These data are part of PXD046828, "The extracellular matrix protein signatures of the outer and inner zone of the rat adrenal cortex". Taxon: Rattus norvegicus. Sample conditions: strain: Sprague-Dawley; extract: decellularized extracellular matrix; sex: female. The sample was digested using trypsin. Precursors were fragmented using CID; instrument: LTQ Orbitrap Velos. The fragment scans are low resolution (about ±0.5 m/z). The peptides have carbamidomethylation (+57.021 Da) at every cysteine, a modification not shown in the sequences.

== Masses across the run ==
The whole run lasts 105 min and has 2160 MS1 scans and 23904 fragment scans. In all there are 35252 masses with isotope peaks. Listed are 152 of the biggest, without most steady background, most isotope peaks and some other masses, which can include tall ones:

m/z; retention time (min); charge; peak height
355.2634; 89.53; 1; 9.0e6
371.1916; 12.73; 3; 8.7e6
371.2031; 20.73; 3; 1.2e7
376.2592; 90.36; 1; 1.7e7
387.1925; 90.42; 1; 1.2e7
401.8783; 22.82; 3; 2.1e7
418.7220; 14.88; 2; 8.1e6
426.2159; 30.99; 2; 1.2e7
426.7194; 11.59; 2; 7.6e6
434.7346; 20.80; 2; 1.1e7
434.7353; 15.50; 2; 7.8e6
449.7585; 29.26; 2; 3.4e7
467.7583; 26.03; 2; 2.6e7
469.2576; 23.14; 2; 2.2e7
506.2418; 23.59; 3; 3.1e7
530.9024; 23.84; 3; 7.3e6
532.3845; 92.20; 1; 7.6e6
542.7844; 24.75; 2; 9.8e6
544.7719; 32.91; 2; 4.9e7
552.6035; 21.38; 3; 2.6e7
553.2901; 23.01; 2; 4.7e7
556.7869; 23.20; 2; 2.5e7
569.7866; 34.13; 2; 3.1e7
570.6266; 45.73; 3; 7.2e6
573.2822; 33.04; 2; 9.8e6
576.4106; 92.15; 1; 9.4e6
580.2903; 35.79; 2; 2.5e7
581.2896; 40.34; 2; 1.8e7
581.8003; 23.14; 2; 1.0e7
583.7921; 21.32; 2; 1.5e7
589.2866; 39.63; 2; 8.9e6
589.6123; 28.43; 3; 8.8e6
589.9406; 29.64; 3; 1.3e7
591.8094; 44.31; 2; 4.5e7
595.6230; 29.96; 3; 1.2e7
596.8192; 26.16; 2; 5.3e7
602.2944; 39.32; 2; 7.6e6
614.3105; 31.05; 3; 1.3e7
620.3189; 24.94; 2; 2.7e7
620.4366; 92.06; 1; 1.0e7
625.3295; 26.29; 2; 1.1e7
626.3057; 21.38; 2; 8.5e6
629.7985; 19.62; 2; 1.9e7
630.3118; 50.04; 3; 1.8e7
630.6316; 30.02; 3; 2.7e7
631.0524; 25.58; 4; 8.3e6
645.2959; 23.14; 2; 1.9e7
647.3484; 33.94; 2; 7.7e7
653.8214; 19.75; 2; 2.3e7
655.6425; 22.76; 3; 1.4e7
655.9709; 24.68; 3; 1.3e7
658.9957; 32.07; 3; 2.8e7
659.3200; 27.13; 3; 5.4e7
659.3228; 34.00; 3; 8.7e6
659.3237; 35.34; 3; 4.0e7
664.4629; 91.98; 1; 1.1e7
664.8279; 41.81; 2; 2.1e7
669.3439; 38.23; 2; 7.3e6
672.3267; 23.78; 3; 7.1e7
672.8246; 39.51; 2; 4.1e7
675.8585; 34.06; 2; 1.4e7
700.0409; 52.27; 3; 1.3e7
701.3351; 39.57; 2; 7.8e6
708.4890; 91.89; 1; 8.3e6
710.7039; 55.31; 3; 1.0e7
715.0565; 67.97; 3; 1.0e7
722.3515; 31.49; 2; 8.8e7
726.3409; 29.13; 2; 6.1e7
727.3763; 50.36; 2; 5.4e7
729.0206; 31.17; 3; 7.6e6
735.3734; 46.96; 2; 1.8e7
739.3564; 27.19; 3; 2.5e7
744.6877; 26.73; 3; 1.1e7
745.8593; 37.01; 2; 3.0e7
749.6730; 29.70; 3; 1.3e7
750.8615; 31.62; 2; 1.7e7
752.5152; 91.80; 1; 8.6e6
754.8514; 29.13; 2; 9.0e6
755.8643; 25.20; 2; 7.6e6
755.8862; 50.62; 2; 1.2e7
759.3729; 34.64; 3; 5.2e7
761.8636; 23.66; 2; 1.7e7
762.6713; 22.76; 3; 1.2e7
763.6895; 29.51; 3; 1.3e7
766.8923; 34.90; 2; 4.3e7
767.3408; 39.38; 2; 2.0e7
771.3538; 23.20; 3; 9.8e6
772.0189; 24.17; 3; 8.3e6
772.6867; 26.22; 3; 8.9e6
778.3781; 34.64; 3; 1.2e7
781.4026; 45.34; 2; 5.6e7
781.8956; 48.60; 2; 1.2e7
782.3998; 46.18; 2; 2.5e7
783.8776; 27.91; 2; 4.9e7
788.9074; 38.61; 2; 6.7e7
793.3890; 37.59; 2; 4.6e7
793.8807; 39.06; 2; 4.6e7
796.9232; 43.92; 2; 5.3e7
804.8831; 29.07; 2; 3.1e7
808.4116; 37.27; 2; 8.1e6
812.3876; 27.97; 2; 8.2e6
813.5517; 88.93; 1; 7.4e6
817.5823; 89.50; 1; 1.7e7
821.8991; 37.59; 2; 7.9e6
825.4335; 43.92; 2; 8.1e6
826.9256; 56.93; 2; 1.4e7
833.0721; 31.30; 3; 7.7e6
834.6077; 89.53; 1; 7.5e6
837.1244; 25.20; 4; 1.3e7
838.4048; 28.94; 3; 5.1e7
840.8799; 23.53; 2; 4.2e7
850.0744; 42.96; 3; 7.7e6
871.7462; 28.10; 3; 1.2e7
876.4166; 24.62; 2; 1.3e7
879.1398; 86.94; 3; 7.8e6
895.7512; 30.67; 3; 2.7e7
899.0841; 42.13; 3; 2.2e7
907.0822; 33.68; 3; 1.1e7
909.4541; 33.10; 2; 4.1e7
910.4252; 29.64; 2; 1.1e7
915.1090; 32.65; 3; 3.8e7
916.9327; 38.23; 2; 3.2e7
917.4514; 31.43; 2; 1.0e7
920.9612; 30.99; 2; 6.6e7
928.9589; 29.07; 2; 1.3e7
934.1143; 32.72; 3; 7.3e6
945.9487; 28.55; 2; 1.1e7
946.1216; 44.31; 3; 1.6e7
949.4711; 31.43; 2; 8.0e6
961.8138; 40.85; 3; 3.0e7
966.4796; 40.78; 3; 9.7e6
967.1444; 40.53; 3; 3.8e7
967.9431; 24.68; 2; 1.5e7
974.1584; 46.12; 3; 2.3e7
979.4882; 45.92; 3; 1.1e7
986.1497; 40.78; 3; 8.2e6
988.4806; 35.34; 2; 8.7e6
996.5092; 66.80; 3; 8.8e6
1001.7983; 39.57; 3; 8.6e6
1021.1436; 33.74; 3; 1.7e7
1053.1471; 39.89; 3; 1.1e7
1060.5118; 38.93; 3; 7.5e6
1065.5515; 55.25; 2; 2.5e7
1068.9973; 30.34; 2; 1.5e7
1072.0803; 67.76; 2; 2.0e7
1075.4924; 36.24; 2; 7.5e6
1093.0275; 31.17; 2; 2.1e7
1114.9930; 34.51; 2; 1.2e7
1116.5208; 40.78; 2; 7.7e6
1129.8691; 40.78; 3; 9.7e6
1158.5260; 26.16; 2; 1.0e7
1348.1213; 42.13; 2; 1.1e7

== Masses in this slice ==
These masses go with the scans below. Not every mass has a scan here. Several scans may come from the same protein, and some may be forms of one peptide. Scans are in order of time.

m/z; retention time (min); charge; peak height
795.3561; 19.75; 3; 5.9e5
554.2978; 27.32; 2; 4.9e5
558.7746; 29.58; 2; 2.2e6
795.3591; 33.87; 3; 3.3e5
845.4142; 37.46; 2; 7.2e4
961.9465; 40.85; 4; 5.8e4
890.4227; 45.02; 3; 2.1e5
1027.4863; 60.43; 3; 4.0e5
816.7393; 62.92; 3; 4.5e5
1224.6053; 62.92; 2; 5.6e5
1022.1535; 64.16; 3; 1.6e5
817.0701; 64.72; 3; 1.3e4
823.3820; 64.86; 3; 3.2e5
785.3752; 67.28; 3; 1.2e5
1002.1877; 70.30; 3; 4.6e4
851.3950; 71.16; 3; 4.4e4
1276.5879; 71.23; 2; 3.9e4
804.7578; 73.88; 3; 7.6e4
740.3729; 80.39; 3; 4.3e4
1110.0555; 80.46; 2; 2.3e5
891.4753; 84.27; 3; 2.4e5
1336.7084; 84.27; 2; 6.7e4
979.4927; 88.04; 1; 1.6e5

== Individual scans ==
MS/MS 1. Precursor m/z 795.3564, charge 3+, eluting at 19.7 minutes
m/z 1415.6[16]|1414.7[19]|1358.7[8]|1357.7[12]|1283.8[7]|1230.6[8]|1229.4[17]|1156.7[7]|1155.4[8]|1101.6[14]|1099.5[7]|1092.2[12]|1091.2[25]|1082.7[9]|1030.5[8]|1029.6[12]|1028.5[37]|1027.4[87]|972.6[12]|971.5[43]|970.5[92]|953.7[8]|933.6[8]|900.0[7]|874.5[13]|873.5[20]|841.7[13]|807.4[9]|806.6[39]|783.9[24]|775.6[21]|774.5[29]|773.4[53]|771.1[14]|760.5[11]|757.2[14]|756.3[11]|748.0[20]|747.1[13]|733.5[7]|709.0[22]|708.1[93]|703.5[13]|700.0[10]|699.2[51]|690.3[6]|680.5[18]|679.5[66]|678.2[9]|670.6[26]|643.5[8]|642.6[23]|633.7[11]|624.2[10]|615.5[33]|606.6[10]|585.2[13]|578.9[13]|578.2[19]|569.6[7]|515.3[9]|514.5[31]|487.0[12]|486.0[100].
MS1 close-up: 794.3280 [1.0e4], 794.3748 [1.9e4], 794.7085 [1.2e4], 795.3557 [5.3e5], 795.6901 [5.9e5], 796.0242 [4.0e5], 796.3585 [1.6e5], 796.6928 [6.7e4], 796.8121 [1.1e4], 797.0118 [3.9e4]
Interpreted peaks: none made
Possible identities: no peptide assigned

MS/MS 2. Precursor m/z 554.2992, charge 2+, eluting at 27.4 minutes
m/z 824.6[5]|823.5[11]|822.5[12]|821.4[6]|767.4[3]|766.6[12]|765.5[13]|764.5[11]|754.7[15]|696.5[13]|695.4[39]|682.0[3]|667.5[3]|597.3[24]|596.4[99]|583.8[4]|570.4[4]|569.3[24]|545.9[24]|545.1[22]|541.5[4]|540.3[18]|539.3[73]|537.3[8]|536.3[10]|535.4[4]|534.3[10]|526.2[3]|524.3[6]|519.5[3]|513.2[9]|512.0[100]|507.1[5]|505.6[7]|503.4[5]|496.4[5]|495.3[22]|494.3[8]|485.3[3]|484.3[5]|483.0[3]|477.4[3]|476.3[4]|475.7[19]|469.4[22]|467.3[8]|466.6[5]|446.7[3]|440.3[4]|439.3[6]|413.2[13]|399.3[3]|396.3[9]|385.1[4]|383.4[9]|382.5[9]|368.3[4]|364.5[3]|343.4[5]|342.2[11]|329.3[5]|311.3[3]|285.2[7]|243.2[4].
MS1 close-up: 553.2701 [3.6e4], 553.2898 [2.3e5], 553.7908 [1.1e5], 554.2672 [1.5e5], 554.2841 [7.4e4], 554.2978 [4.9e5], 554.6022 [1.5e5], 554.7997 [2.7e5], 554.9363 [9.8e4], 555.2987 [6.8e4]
Interpreted peaks: y3 = 329.3; y5 = 539.3; y6 = 596.4; y7 = 695.4; y9 = 823.5; y10 2+ = 469.4; b3 = 285.2; b4 = 342.2; b5 = 413.2; b7 = 569.3; b5-NH3 = 396.3; b6-H2O = 494.3; b6-NH3 = 495.3; a6 = 484.3; b6-NH3 isotope = 496.4; y5 isotope = 540.3; b7 isotope = 570.4; y6 isotope = 597.3; y7 isotope = 696.5; y9 isotope = 824.6
Possible identities:
1) GINGAVGPP(+15.99)GPR [65%]
2) GINGAVGP(+15.99)PGPR [5%]
Same sequence; the site is what is uncertain.
Source protein: Collagen type XII alpha 1 chain (Col12a1, A0A0G2KAJ7), if the peptide is right

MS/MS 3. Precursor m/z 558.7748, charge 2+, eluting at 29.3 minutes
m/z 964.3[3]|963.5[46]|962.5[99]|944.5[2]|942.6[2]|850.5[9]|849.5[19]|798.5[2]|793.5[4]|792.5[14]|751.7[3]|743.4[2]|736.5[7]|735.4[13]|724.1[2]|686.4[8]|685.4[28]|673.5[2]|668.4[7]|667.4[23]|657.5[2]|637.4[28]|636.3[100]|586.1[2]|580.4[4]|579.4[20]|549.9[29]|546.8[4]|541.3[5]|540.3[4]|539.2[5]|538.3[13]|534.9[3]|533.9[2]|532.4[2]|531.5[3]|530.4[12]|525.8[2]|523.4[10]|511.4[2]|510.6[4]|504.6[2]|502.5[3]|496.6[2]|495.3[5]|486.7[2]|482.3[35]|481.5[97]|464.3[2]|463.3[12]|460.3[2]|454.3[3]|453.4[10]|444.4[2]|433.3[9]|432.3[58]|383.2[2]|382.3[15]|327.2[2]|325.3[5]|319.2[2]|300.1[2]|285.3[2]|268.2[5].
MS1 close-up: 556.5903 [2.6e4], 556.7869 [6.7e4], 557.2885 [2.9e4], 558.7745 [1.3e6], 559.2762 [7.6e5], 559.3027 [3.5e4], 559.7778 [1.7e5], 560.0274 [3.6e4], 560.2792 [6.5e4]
Interpreted peaks: y3 = 319.2; y4 = 432.3; y5 = 579.4; y6 = 636.3; y7 = 735.4; y8 = 792.5; y9 = 849.5; y10 = 962.5; y11 2+ = 530.4; b3 = 268.2; b4 = 325.3; b5 = 382.3; b7 = 538.3; b8 = 685.4; b9 = 798.5; y10-H2O = 944.5; b6-H2O = 463.3; b8-H2O = 667.4; b6 or y10 2+ = 481.5; precursor-H2O 2+ = 549.9; b5 isotope = 383.2; y4 isotope = 433.3; b6-H2O isotope = 464.3; b7 isotope = 539.2; y5 isotope = 580.4; y6 isotope = 637.4; b8-H2O isotope = 668.4; b8 isotope = 686.4; y7 isotope = 736.5; y8 isotope = 793.5; y9 isotope = 850.5; y10 isotope = 963.5
Possible identities:
1) GPP(+15.99)GGVGFP(+15.99)GSR [75%]
Source protein: Collagen type IV alpha 1 chain (Col4a1, F1MA59), if the peptide is right

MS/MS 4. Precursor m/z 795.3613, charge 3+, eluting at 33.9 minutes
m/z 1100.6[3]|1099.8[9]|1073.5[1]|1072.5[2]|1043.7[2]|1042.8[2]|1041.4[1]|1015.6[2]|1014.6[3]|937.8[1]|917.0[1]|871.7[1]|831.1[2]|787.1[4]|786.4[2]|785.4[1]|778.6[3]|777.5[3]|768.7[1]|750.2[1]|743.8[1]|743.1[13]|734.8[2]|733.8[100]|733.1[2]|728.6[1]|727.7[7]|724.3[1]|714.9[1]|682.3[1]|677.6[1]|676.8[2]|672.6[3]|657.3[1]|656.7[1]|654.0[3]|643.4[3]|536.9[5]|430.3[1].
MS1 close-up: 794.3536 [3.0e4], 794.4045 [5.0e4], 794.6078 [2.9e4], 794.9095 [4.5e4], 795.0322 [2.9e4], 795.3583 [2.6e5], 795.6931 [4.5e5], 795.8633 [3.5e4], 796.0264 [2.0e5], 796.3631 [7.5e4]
Interpreted peaks: y6 = 643.4; y10 = 1072.5; y10 2+ = 536.9; y13 2+ = 672.6; y20 2+ = 1014.6; y20 3+ = 676.8; y22 2+ = 1099.8; y22 3+ = 733.8; y10 isotope = 1073.5
Possible identities:
1) GEP(+15.99)GPGGRP(+15.99)GFP(+15.99)GTP(+15.99)GMQGPQGER [30%]
Source protein: Collagen type XII alpha 1 chain (Col12a1, A0A0G2KAJ7), if the peptide is right

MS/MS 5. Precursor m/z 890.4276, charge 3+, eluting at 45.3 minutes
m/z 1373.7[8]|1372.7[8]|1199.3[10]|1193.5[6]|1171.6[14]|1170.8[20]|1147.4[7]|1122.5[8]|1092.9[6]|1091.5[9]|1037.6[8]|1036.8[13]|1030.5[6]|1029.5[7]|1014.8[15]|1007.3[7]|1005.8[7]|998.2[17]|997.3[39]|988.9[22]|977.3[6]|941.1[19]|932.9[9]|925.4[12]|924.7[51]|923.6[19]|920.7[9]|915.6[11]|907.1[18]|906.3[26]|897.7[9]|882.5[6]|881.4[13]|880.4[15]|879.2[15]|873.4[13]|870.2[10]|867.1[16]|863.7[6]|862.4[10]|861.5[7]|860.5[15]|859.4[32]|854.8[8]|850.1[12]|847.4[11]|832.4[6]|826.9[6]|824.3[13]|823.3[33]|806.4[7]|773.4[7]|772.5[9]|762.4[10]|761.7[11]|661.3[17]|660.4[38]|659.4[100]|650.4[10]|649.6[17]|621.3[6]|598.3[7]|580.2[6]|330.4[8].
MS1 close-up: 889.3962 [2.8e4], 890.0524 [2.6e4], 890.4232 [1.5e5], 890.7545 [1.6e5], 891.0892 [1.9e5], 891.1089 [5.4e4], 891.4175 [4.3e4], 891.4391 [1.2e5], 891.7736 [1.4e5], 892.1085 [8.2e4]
Interpreted peaks: y6 = 659.4; y6 2+ = 330.4; y7 = 772.5; y8 = 859.4; y10 = 1029.5; y13 2+ = 649.6; y21 2+ = 1036.8; b7 = 598.3; b9 = 823.3; b10 = 880.4; b13 = 1147.4; b15 = 1372.7; b20 2+ = 906.3; b7-H2O = 580.2; b9-NH3 = 806.4; b10-H2O = 862.4; b22-H2O 2+ = 997.3; y6 isotope = 660.4; b9 isotope = 824.3; y8 isotope = 860.5; b15 isotope = 1373.7
Possible identities:
1) GDTGPP(+15.99)GPQGPP(+15.99)GPQGPNGLSIP(+15.99)GEQGR [35%]
Source protein: Collagen type XII alpha 1 chain (Col12a1, A0A0G2KAJ7), if the peptide is right

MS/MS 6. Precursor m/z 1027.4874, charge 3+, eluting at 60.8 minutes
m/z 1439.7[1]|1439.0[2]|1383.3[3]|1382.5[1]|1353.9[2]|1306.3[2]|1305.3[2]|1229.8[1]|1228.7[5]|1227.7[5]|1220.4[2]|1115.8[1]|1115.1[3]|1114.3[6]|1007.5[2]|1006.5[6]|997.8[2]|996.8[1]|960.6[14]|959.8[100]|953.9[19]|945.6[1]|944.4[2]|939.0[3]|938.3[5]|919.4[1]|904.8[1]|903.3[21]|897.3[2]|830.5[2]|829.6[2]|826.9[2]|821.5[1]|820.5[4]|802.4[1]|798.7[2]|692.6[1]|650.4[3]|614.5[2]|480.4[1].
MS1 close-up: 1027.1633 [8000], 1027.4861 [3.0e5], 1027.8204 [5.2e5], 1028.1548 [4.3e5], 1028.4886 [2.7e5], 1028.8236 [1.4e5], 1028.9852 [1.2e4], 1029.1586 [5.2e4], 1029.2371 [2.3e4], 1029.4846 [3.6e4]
Interpreted peaks: y7 = 829.6; y11 = 1227.7; y11 2+ = 614.5; y15 2+ = 798.7; y22 2+ = 1114.3; y26 2+ = 1305.3; y29 3+ = 959.8; b11-H2O = 1006.5; y29-H2O 3+ or y29-NH3 3+ = 953.9; b11-H2O isotope = 1007.5
Possible identities:
1) GFP(+15.99)GPP(+15.99)GPDGLP(+15.99)GSM(+15.99)GP(+15.99)PGTPSVDHGFLVTR [25%]
2) GFP(+15.99)GPPGP(+15.99)DGLP(+15.99)GSM(+15.99)GPP(+15.99)GTPSVDHGFLVTR [10%]
Same sequence; the site is what is uncertain.
Source protein: Collagen type IV alpha 1 chain (Col4a1, F1MA59), if the peptide is right

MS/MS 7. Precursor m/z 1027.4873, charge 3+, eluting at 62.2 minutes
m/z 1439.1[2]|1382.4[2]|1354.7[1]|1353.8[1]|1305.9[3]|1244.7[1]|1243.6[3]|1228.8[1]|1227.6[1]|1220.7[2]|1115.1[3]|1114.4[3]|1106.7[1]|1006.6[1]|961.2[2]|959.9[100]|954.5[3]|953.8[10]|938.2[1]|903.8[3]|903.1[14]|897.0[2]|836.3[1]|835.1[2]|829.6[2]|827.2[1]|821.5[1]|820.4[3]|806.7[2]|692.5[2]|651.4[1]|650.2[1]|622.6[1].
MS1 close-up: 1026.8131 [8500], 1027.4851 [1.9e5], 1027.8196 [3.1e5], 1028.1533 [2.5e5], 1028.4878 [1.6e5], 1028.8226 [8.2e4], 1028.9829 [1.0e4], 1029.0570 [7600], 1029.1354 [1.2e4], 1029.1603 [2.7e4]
Interpreted peaks: y11 = 1243.6; y15 2+ = 806.7; y22 2+ = 1114.4; y27 3+ = 903.1; y28 2+ = 1382.4; y29 3+ = 959.9; y29-H2O 3+ = 953.8; y11 isotope = 1244.7
Possible identities:
1) GFP(+15.99)GPP(+15.99)GPDGLPGSM(+15.99)GPP(+15.99)GTP(+15.99)SVDHGFLVTR [15%]
2) GFP(+15.99)GPP(+15.99)GPDGLPGSM(+15.99)GP(+15.99)P(+15.99)GTPSVDHGFLVTR [5%]
3) GFP(+15.99)GPPGPDGLP(+15.99)GSM(+15.99)GPP(+15.99)GTP(+15.99)SVDHGFLVTR [5%]
Same sequence; the site is what is uncertain.
Source protein: Collagen type IV alpha 1 chain (Col4a1, F1MA59), if the peptide is right

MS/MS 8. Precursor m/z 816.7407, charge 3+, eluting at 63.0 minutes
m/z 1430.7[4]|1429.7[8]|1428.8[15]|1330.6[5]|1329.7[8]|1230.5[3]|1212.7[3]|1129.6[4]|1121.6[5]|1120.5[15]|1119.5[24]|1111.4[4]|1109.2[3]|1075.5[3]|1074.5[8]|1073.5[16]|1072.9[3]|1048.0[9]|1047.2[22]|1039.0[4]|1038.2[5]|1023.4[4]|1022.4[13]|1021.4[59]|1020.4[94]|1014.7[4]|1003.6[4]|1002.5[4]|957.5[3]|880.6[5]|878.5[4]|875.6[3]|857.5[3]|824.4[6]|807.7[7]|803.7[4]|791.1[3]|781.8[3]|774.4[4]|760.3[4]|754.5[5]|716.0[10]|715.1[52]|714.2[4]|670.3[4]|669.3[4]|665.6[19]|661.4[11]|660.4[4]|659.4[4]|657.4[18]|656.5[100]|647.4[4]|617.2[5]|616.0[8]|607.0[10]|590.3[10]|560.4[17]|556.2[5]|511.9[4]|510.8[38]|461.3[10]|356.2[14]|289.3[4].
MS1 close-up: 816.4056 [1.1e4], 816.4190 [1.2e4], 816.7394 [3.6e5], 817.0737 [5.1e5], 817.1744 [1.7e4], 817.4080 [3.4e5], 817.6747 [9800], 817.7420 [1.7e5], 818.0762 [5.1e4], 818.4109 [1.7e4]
Interpreted peaks: y3 = 289.3; y5 = 461.3; y6 = 590.3; y7 = 661.4; y8 = 824.4; y10 = 1020.4; y10 2+ = 510.8; y11 = 1119.5; y11 2+ = 560.4; y15 2+ = 760.3; y20 2+ = 1047.2; b3 = 356.2; b6 = 669.3; b10 = 1129.6; b11 = 1230.5; b11 2+ = 616.0; b12 = 1329.7; b12 2+ = 665.6; b13 = 1428.8; b13 2+ = 715.1; b21 2+ = 1109.2; b11-H2O = 1212.7; b11-H2O 2+ = 607.0; b12-H2O 2+ = 656.5; b14-H2O 2+ = 754.5; y10 isotope = 1021.4; y11 isotope = 1120.5; b12 isotope = 1330.6; b13 isotope = 1429.7
Possible identities:
1) NLQPDTPYTVTVVPVYAEGDGGR [99%]
Source protein: Collagen type XII alpha 1 chain (Col12a1, A0A0G2KAJ7)

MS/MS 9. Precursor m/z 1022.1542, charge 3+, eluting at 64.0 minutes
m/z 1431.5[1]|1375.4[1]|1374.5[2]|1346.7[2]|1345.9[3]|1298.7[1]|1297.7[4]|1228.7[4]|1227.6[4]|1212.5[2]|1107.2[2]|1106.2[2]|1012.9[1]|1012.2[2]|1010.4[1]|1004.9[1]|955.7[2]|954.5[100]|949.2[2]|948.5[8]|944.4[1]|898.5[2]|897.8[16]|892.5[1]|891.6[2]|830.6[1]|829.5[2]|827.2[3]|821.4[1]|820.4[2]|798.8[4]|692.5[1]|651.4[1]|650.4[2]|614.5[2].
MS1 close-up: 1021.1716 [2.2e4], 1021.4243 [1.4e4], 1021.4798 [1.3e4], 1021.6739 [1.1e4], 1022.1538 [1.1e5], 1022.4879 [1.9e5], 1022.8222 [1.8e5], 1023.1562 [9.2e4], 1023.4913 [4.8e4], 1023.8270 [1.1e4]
Interpreted peaks: y7 = 829.5; y11 = 1227.6; y15 2+ = 798.8; y16 2+ = 827.2; y24 2+ = 1212.5; y27 3+ = 897.8; y29 3+ = 954.5; y29-H2O 3+ or y29-NH3 3+ = 948.5; y7 isotope = 830.6; y11 isotope = 1228.7
Possible identities:
1) GFP(+15.99)GPP(+15.99)GP(+15.99)DGLPGSMGPP(+15.99)GTPSVDHGFLVTR [15%]
2) GFP(+15.99)GP(+15.99)P(+15.99)GPDGLPGSMGPP(+15.99)GTPSVDHGFLVTR [10%]
3) GFP(+15.99)GP(+15.99)PGPDGLP(+15.99)GSMGPP(+15.99)GTPSVDHGFLVTR [10%]
4) GFP(+15.99)GPPGP(+15.99)DGLP(+15.99)GSMGPP(+15.99)GTPSVDHGFLVTR [5%]
Same sequence; the site is what is uncertain.
Source protein: Collagen type IV alpha 1 chain (Col4a1, F1MA59), if the peptide is right

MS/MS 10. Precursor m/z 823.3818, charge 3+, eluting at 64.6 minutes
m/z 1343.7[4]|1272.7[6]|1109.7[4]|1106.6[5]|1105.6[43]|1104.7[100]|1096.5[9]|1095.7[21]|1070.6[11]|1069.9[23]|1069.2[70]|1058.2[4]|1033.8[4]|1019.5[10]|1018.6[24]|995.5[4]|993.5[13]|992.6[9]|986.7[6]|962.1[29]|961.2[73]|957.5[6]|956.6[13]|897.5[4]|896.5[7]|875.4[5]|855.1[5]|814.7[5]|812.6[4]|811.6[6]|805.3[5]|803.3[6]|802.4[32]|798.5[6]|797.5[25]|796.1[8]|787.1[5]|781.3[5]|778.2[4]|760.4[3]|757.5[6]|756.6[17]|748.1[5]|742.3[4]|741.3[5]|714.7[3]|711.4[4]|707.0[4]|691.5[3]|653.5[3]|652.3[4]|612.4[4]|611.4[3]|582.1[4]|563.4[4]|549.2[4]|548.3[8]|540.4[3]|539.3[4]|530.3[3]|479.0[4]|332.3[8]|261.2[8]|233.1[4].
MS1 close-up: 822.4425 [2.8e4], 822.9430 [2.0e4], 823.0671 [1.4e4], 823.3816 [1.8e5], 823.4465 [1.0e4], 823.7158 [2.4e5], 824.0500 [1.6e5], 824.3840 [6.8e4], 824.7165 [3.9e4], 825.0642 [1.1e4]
Interpreted peaks: y5 = 563.4; y8 = 896.5; y9 = 995.5; y10 = 1109.7; y11 = 1272.7; y12 = 1343.7; y14 2+ = 797.5; y15 2+ = 855.1; y17 2+ = 961.2; y18 2+ = 1018.6; y19 2+ = 1069.2; y20 2+ = 1104.7; b2 = 261.2; b3 = 332.3; b5 = 548.3; b7 = 760.4; b8 = 875.4; b14 2+ = 787.1; y20-H2O 2+ = 1095.7; b5-H2O = 530.3; a2 = 233.1; b5 isotope = 549.2; y8 isotope = 897.5
Possible identities:
1) M(+15.99)IATDPDDIHAYNVADFESLSK [99%]
Source protein: Collagen type XII alpha 1 chain (Col12a1, A0A0G2KAJ7)

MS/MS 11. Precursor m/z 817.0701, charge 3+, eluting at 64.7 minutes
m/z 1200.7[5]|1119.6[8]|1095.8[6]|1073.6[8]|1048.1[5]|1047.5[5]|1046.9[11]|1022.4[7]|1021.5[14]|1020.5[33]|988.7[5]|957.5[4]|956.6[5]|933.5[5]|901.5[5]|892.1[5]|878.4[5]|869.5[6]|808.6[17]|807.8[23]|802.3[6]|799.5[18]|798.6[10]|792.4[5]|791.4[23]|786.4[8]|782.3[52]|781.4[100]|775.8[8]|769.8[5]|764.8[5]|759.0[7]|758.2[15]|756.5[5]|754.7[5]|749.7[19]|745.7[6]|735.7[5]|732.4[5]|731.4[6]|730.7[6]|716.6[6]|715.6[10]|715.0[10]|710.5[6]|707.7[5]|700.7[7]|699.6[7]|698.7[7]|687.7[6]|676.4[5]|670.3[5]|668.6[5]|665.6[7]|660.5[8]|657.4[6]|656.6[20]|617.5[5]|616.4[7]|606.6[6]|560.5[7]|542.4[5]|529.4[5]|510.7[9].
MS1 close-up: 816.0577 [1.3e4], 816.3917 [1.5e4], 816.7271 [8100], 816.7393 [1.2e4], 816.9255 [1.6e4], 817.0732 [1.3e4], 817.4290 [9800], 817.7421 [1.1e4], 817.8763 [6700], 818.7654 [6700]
Interpreted peaks: none made
Possible identities: unassigned

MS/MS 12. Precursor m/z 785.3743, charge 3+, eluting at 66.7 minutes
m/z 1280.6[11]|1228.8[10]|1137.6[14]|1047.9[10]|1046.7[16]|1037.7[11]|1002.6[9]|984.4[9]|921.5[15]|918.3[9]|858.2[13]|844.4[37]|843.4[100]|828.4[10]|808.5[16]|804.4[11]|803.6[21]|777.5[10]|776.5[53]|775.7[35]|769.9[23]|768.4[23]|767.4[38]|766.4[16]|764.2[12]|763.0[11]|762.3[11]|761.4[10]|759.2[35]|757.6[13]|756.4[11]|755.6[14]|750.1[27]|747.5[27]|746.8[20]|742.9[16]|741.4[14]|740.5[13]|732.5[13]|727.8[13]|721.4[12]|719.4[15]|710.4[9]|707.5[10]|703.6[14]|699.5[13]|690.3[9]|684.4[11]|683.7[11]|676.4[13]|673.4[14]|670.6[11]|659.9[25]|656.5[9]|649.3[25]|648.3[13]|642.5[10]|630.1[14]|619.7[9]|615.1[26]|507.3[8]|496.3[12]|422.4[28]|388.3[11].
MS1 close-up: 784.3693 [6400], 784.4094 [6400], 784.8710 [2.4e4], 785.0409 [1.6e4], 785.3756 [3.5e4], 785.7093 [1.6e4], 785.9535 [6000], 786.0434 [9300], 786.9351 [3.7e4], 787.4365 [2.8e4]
Interpreted peaks: y4 = 496.3; y7 = 843.4; y13 2+ = 732.5; y14 2+ = 775.7; y17 2+ = 918.3; y20 2+ = 1046.7; b8 = 803.6; b15 2+ = 756.4; b8 isotope = 804.4; y7 isotope = 844.4
Possible identities:
1) NFASVQGVSLESGSFPSYSAYR selected as M+1 [45%]
2) N(+0.98)FASVQGVSLESGSFPSYSAYR [15%]
3) NFASVQ(+0.98)GVSLESGSFPSYSAYR [10%]
Source protein: Collagen type XII alpha 1 chain (Col12a1, A0A0G2KAJ7), if the peptide is right

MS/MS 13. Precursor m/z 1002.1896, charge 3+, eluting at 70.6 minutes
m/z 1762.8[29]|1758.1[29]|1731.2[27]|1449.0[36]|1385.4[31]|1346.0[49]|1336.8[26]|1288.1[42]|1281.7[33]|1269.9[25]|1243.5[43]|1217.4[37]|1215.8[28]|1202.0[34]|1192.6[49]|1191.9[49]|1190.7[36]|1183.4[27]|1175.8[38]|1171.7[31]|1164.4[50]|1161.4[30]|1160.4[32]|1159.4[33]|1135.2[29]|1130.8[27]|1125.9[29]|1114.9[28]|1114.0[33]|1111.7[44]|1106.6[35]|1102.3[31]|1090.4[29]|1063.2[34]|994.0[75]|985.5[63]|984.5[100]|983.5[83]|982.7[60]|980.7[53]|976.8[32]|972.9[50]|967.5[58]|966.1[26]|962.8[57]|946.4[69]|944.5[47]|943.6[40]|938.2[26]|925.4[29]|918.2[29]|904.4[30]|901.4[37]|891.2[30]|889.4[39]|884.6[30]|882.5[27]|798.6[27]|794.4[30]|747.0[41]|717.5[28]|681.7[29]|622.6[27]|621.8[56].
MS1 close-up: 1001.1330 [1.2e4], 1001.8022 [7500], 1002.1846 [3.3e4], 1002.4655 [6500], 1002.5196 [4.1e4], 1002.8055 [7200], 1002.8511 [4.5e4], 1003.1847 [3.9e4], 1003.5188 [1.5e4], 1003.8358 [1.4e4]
Interpreted peaks: none made
Possible identities: no reliable match

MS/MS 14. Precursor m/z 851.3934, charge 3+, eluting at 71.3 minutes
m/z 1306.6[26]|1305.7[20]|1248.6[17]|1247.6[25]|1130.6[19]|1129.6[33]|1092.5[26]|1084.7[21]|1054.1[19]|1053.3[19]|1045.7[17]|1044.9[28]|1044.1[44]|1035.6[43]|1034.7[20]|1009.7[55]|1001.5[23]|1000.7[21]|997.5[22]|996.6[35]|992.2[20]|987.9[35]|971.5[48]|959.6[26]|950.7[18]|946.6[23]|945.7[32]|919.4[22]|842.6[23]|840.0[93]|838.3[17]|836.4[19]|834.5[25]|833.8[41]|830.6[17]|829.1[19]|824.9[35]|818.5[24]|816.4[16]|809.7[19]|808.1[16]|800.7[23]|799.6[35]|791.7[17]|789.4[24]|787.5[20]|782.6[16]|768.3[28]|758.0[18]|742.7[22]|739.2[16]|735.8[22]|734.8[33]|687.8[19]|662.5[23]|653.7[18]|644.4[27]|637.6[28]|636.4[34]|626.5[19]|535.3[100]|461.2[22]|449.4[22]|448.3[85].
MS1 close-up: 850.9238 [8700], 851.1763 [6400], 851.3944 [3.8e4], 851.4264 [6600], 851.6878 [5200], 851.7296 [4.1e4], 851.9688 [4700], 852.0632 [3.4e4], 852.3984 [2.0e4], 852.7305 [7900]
Interpreted peaks: y4 = 448.3; y5 = 535.3; y6 = 636.4; y7 = 799.6; y9 = 971.5; y10 = 1084.7; y11 = 1247.6; y17 2+ = 945.7; y18 2+ = 996.6; b8 = 836.4; b12 = 1305.7; b13 2+ = 734.8; b14 2+ = 791.7; b18 2+ = 1009.7; b19 2+ = 1053.3; b15-H2O 2+ = 840.0; b18-H2O 2+ = 1000.7; b19-H2O 2+ = 1044.1; b20-H2O 2+ = 1092.5; b6-H2O or b12-H2O 2+ = 644.4; y4 isotope = 449.4; y7 isotope = 800.7; y11 isotope = 1248.6
Possible identities:
1) VCETATSSCPLVYLDGYTSPGFK [90%]
Source protein: Collagen type XII alpha 1 chain (Col12a1, A0A0G2KAJ7)

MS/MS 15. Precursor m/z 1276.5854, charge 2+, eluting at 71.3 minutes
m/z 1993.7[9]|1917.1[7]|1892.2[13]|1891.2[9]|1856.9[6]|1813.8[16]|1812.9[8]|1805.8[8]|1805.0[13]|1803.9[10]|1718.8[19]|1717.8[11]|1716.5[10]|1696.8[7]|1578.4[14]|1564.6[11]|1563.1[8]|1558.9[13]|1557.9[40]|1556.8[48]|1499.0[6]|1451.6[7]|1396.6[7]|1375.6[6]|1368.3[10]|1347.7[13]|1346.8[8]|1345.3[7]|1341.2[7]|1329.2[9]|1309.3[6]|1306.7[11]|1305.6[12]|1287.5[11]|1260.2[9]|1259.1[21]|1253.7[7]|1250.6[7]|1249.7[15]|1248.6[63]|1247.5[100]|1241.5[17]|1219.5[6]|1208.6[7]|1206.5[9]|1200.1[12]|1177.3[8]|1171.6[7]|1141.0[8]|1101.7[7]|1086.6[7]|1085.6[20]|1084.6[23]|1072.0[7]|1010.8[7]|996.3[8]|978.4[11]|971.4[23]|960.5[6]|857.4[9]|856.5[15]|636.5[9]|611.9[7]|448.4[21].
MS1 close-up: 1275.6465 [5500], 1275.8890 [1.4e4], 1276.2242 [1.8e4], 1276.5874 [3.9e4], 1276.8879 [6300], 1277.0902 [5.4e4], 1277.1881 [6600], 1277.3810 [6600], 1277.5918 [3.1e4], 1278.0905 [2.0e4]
Same neutral mass as scan 14, in a different charge state and at about the same time. The peaks in common include that scan's b12, y4, y6, y9, y10 and y11.
Interpreted peaks: y4 = 448.4; y6 = 636.5; y8 = 856.5; y9 = 971.4; y10 = 1084.6; y11 = 1247.5; y12 = 1346.8; y14 = 1556.8; y16 = 1803.9; b9 = 996.3; b11 = 1206.5; b12 = 1305.6; b15 = 1696.8; b9-H2O = 978.4; b12-H2O = 1287.5; y8 isotope = 857.4; y10 isotope = 1085.6; y11 isotope = 1248.6; b12 isotope = 1306.7; y14 isotope = 1557.9; y16 isotope = 1805.0
Possible identities:
1) VCETATSSCPLVYLDGYTSPGFK [99%]
Source protein: Collagen type XII alpha 1 chain (Col12a1, A0A0G2KAJ7)

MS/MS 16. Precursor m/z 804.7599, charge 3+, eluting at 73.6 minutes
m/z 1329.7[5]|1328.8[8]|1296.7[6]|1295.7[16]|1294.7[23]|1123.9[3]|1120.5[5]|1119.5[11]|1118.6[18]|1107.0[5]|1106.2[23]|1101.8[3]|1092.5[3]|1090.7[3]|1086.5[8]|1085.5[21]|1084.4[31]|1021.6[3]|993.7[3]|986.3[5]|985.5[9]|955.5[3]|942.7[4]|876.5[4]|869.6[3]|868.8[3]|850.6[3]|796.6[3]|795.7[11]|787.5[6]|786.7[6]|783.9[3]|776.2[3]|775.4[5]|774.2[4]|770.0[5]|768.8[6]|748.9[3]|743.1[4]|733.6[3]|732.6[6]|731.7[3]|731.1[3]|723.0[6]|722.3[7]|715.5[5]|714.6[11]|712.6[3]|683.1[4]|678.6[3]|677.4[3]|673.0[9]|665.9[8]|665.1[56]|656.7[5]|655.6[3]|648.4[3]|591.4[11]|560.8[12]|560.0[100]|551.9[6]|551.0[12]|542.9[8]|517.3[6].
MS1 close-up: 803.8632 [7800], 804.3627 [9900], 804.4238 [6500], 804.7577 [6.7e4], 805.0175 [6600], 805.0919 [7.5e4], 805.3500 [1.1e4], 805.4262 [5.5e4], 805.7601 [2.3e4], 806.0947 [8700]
Interpreted peaks: y7 = 850.6; y9 = 1021.6; y10 = 1118.6; y10 2+ = 560.0; y12 = 1328.8; y12 2+ = 665.1; y13 2+ = 714.6; b6 = 517.3; b10 = 985.5; b11 = 1084.4; b12 2+ = 591.4; b13 = 1294.7; b10 isotope = 986.3; b11 isotope = 1085.5; b13 isotope = 1295.7; y12 isotope = 1329.7
Possible identities:
1) YAPAGGPEELVPIPGNTNYAILR [90%]
Source protein: Collagen type XII alpha 1 chain (Col12a1, A0A0G2KAJ7)

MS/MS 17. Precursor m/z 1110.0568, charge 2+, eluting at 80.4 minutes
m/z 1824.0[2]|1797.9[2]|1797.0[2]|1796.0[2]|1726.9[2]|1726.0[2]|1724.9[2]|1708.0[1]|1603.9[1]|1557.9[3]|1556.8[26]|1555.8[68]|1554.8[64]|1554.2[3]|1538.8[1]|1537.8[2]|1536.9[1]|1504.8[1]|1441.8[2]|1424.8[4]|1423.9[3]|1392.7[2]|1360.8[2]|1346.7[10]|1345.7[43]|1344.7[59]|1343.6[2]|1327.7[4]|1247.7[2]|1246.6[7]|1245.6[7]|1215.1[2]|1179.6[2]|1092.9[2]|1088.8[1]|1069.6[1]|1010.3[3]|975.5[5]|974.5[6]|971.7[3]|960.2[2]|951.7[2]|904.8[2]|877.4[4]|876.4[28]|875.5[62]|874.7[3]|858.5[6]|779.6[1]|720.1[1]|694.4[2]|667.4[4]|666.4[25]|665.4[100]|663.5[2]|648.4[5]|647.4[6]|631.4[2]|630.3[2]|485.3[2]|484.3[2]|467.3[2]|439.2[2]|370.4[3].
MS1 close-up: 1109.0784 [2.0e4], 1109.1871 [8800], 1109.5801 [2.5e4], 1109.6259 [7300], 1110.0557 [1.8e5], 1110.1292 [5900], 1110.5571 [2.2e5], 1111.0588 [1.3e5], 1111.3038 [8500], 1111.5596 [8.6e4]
Interpreted peaks: y6 = 665.4; y8 = 875.5; y9 = 974.5; y12 = 1345.7; y15 = 1556.8; y17 = 1724.9; b9 = 874.7; b12 = 1245.6; b13 = 1344.7; b14 = 1441.8; b15 = 1554.8; y6-H2O = 647.4; y8-NH3 = 858.5; y12-H2O = 1327.7; b14-H2O = 1423.9; y6 isotope = 666.4; y8 isotope = 876.4; y12 isotope = 1346.7; b15 isotope = 1555.8; y15 isotope = 1557.9; y17 isotope = 1726.0
Possible identities:
1) LFYAPAGGPEELVPIPGNTNY [90%]
Source protein: Collagen type XII alpha 1 chain (Col12a1, A0A0G2KAJ7)

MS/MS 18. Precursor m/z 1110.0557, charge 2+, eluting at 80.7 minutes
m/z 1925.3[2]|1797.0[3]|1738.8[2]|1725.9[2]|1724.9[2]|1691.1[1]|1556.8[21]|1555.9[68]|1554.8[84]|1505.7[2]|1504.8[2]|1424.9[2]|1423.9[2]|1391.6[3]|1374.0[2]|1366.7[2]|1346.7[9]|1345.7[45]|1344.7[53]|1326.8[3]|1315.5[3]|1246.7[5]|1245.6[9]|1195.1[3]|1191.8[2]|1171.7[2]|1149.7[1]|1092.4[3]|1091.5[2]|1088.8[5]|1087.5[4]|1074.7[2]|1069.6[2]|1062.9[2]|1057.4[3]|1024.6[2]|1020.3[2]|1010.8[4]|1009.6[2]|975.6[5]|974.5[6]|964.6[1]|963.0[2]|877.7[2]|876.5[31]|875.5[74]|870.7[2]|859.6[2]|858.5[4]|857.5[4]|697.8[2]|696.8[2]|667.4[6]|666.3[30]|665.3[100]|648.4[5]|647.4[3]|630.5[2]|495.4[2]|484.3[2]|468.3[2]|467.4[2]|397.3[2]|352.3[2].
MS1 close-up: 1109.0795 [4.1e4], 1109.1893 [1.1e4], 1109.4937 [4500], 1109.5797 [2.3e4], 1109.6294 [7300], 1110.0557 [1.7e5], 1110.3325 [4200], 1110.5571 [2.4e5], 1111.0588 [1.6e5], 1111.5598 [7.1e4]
The same precursor as scan 17 and at about the same time. The peaks in common include that scan's b12, b13, b15, y6, y8, y9, y12 and y17.
Interpreted peaks: y3 = 397.3; y6 = 665.3; y8 = 875.5; y9 = 974.5; y10 = 1087.5; y12 = 1345.7; y17 = 1724.9; b4 = 495.4; b12 = 1245.6; b13 = 1344.7; b15 = 1554.8; y6-H2O = 647.4; y6-NH3 = 648.4; y8-NH3 = 858.5; y10-H2O = 1069.6; b13-H2O = 1326.8; a4 = 467.4; y6 isotope = 666.3; y8-NH3 isotope = 859.6; y8 isotope = 876.5; b12 isotope = 1246.7; y12 isotope = 1346.7; b15 isotope = 1555.9; y17 isotope = 1725.9
Possible identities:
1) LFYAPAGGPEELVPIPGNTNY [90%]
Source protein: Collagen type XII alpha 1 chain (Col12a1, A0A0G2KAJ7)

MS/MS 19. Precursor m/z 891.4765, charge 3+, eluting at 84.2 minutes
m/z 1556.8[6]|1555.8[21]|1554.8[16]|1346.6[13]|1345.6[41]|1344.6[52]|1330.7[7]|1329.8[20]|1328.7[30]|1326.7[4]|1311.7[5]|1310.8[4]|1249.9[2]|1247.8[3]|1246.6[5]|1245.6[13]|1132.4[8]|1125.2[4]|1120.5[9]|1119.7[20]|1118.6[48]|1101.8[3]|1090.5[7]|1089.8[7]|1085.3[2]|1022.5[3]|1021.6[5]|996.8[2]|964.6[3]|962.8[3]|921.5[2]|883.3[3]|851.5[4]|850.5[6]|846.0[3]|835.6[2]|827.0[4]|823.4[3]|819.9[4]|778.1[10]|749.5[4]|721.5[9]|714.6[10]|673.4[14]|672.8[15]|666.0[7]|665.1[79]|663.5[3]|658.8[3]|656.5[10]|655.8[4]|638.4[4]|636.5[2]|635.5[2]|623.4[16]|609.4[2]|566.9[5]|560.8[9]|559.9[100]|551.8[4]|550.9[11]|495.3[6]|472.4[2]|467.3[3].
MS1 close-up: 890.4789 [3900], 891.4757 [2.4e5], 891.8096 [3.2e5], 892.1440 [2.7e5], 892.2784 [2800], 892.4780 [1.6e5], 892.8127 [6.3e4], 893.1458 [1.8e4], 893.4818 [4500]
Relative to scan 16, this peptide measures about 260.15 Da heavier. Shared peaks include scan 16's y7, y9, y10, y10 2+, y12, y12 2+ and y13 2+. Shifted by that mass, divided by the ion's charge: that scan's b10 to 1245.6 (b12 here), b11 to 1344.6 (b13 here), b12 2+ to 721.5 (b14 2+ here), b13 to 1554.8 (b15 here).
Interpreted peaks: y4 = 472.4; y5 = 635.5; y6 = 749.5; y7 = 850.5; y8 = 964.6; y9 = 1021.6; y10 = 1118.6; y10 2+ = 559.9; y12 = 1328.7; y12 2+ = 665.1; y13 2+ = 714.6; y15 2+ = 835.6; y22 2+ = 1125.2; b4 = 495.3; b11 = 1132.4; b12 = 1245.6; b12 2+ = 623.4; b13 = 1344.6; b13 2+ = 672.8; b14 2+ = 721.5; b15 = 1554.8; b15 2+ = 778.1; b24 2+ = 1249.9; y12-NH3 = 1311.7; y12-H2O 2+ = 655.8; b13-H2O = 1326.7; b17-H2O 2+ = 846.0; a4 = 467.3; y9 isotope = 1022.5; y10 isotope = 1119.7; b12 isotope = 1246.6; y12 isotope = 1329.8; b13 isotope = 1345.6
Possible identities:
1) LFYAPAGGPEELVPIPGNTNYAILR [99%]
Source protein: Collagen type XII alpha 1 chain (Col12a1, A0A0G2KAJ7)

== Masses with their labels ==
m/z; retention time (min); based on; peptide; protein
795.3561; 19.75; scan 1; unlabelled; -
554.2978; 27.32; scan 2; GINGAVGPP(+15.99)GPR (uncertain); Col12a1, if the peptide is right
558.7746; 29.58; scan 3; GPP(+15.99)GGVGFP(+15.99)GSR (uncertain); Col4a1, if the peptide is right
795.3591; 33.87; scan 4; GEP(+15.99)GPGGRP(+15.99)GFP(+15.99)GTP(+15.99)GMQGPQGER (only a guess); Col12a1, if the peptide is right
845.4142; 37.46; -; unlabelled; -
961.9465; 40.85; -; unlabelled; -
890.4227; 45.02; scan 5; GDTGPP(+15.99)GPQGPP(+15.99)GPQGPNGLSIP(+15.99)GEQGR (only a guess); Col12a1, if the peptide is right
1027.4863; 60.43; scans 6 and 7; GFP(+15.99)GPP(+15.99)GPDGLP(+15.99)GSM(+15.99)GP(+15.99)PGTPSVDHGFLVTR (only a guess); Col4a1, if the peptide is right
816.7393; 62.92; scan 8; NLQPDTPYTVTVVPVYAEGDGGR; Col12a1
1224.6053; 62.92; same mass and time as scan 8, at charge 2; NLQPDTPYTVTVVPVYAEGDGGR; Col12a1
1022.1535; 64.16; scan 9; GFP(+15.99)GPP(+15.99)GP(+15.99)DGLPGSMGPP(+15.99)GTPSVDHGFLVTR (only a guess); Col4a1, if the peptide is right
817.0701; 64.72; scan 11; unlabelled; -
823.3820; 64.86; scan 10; M(+15.99)IATDPDDIHAYNVADFESLSK; Col12a1
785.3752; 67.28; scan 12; NFASVQGVSLESGSFPSYSAYR selected as M+1 (only a guess); Col12a1, if the peptide is right
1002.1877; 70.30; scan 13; unlabelled; -
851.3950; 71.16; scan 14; VCETATSSCPLVYLDGYTSPGFK; Col12a1
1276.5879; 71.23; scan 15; VCETATSSCPLVYLDGYTSPGFK; Col12a1
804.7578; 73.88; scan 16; YAPAGGPEELVPIPGNTNYAILR; Col12a1
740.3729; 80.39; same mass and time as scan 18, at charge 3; LFYAPAGGPEELVPIPGNTNY; Col12a1
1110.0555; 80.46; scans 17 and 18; LFYAPAGGPEELVPIPGNTNY; Col12a1
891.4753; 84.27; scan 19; LFYAPAGGPEELVPIPGNTNYAILR; Col12a1
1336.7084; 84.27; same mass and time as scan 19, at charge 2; LFYAPAGGPEELVPIPGNTNYAILR; Col12a1
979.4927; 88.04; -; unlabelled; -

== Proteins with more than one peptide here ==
- Scans 8, 10, 14, 15, 16, 17, 18 and 19: 6 peptides of Collagen type XII alpha 1 chain (Col12a1, A0A0G2KAJ7). These scans cover residues 1345-1366, 1878-1925 and 2501-2523 of its 3064 residues. Scans 2, 4, 5 and 12 may belong here too.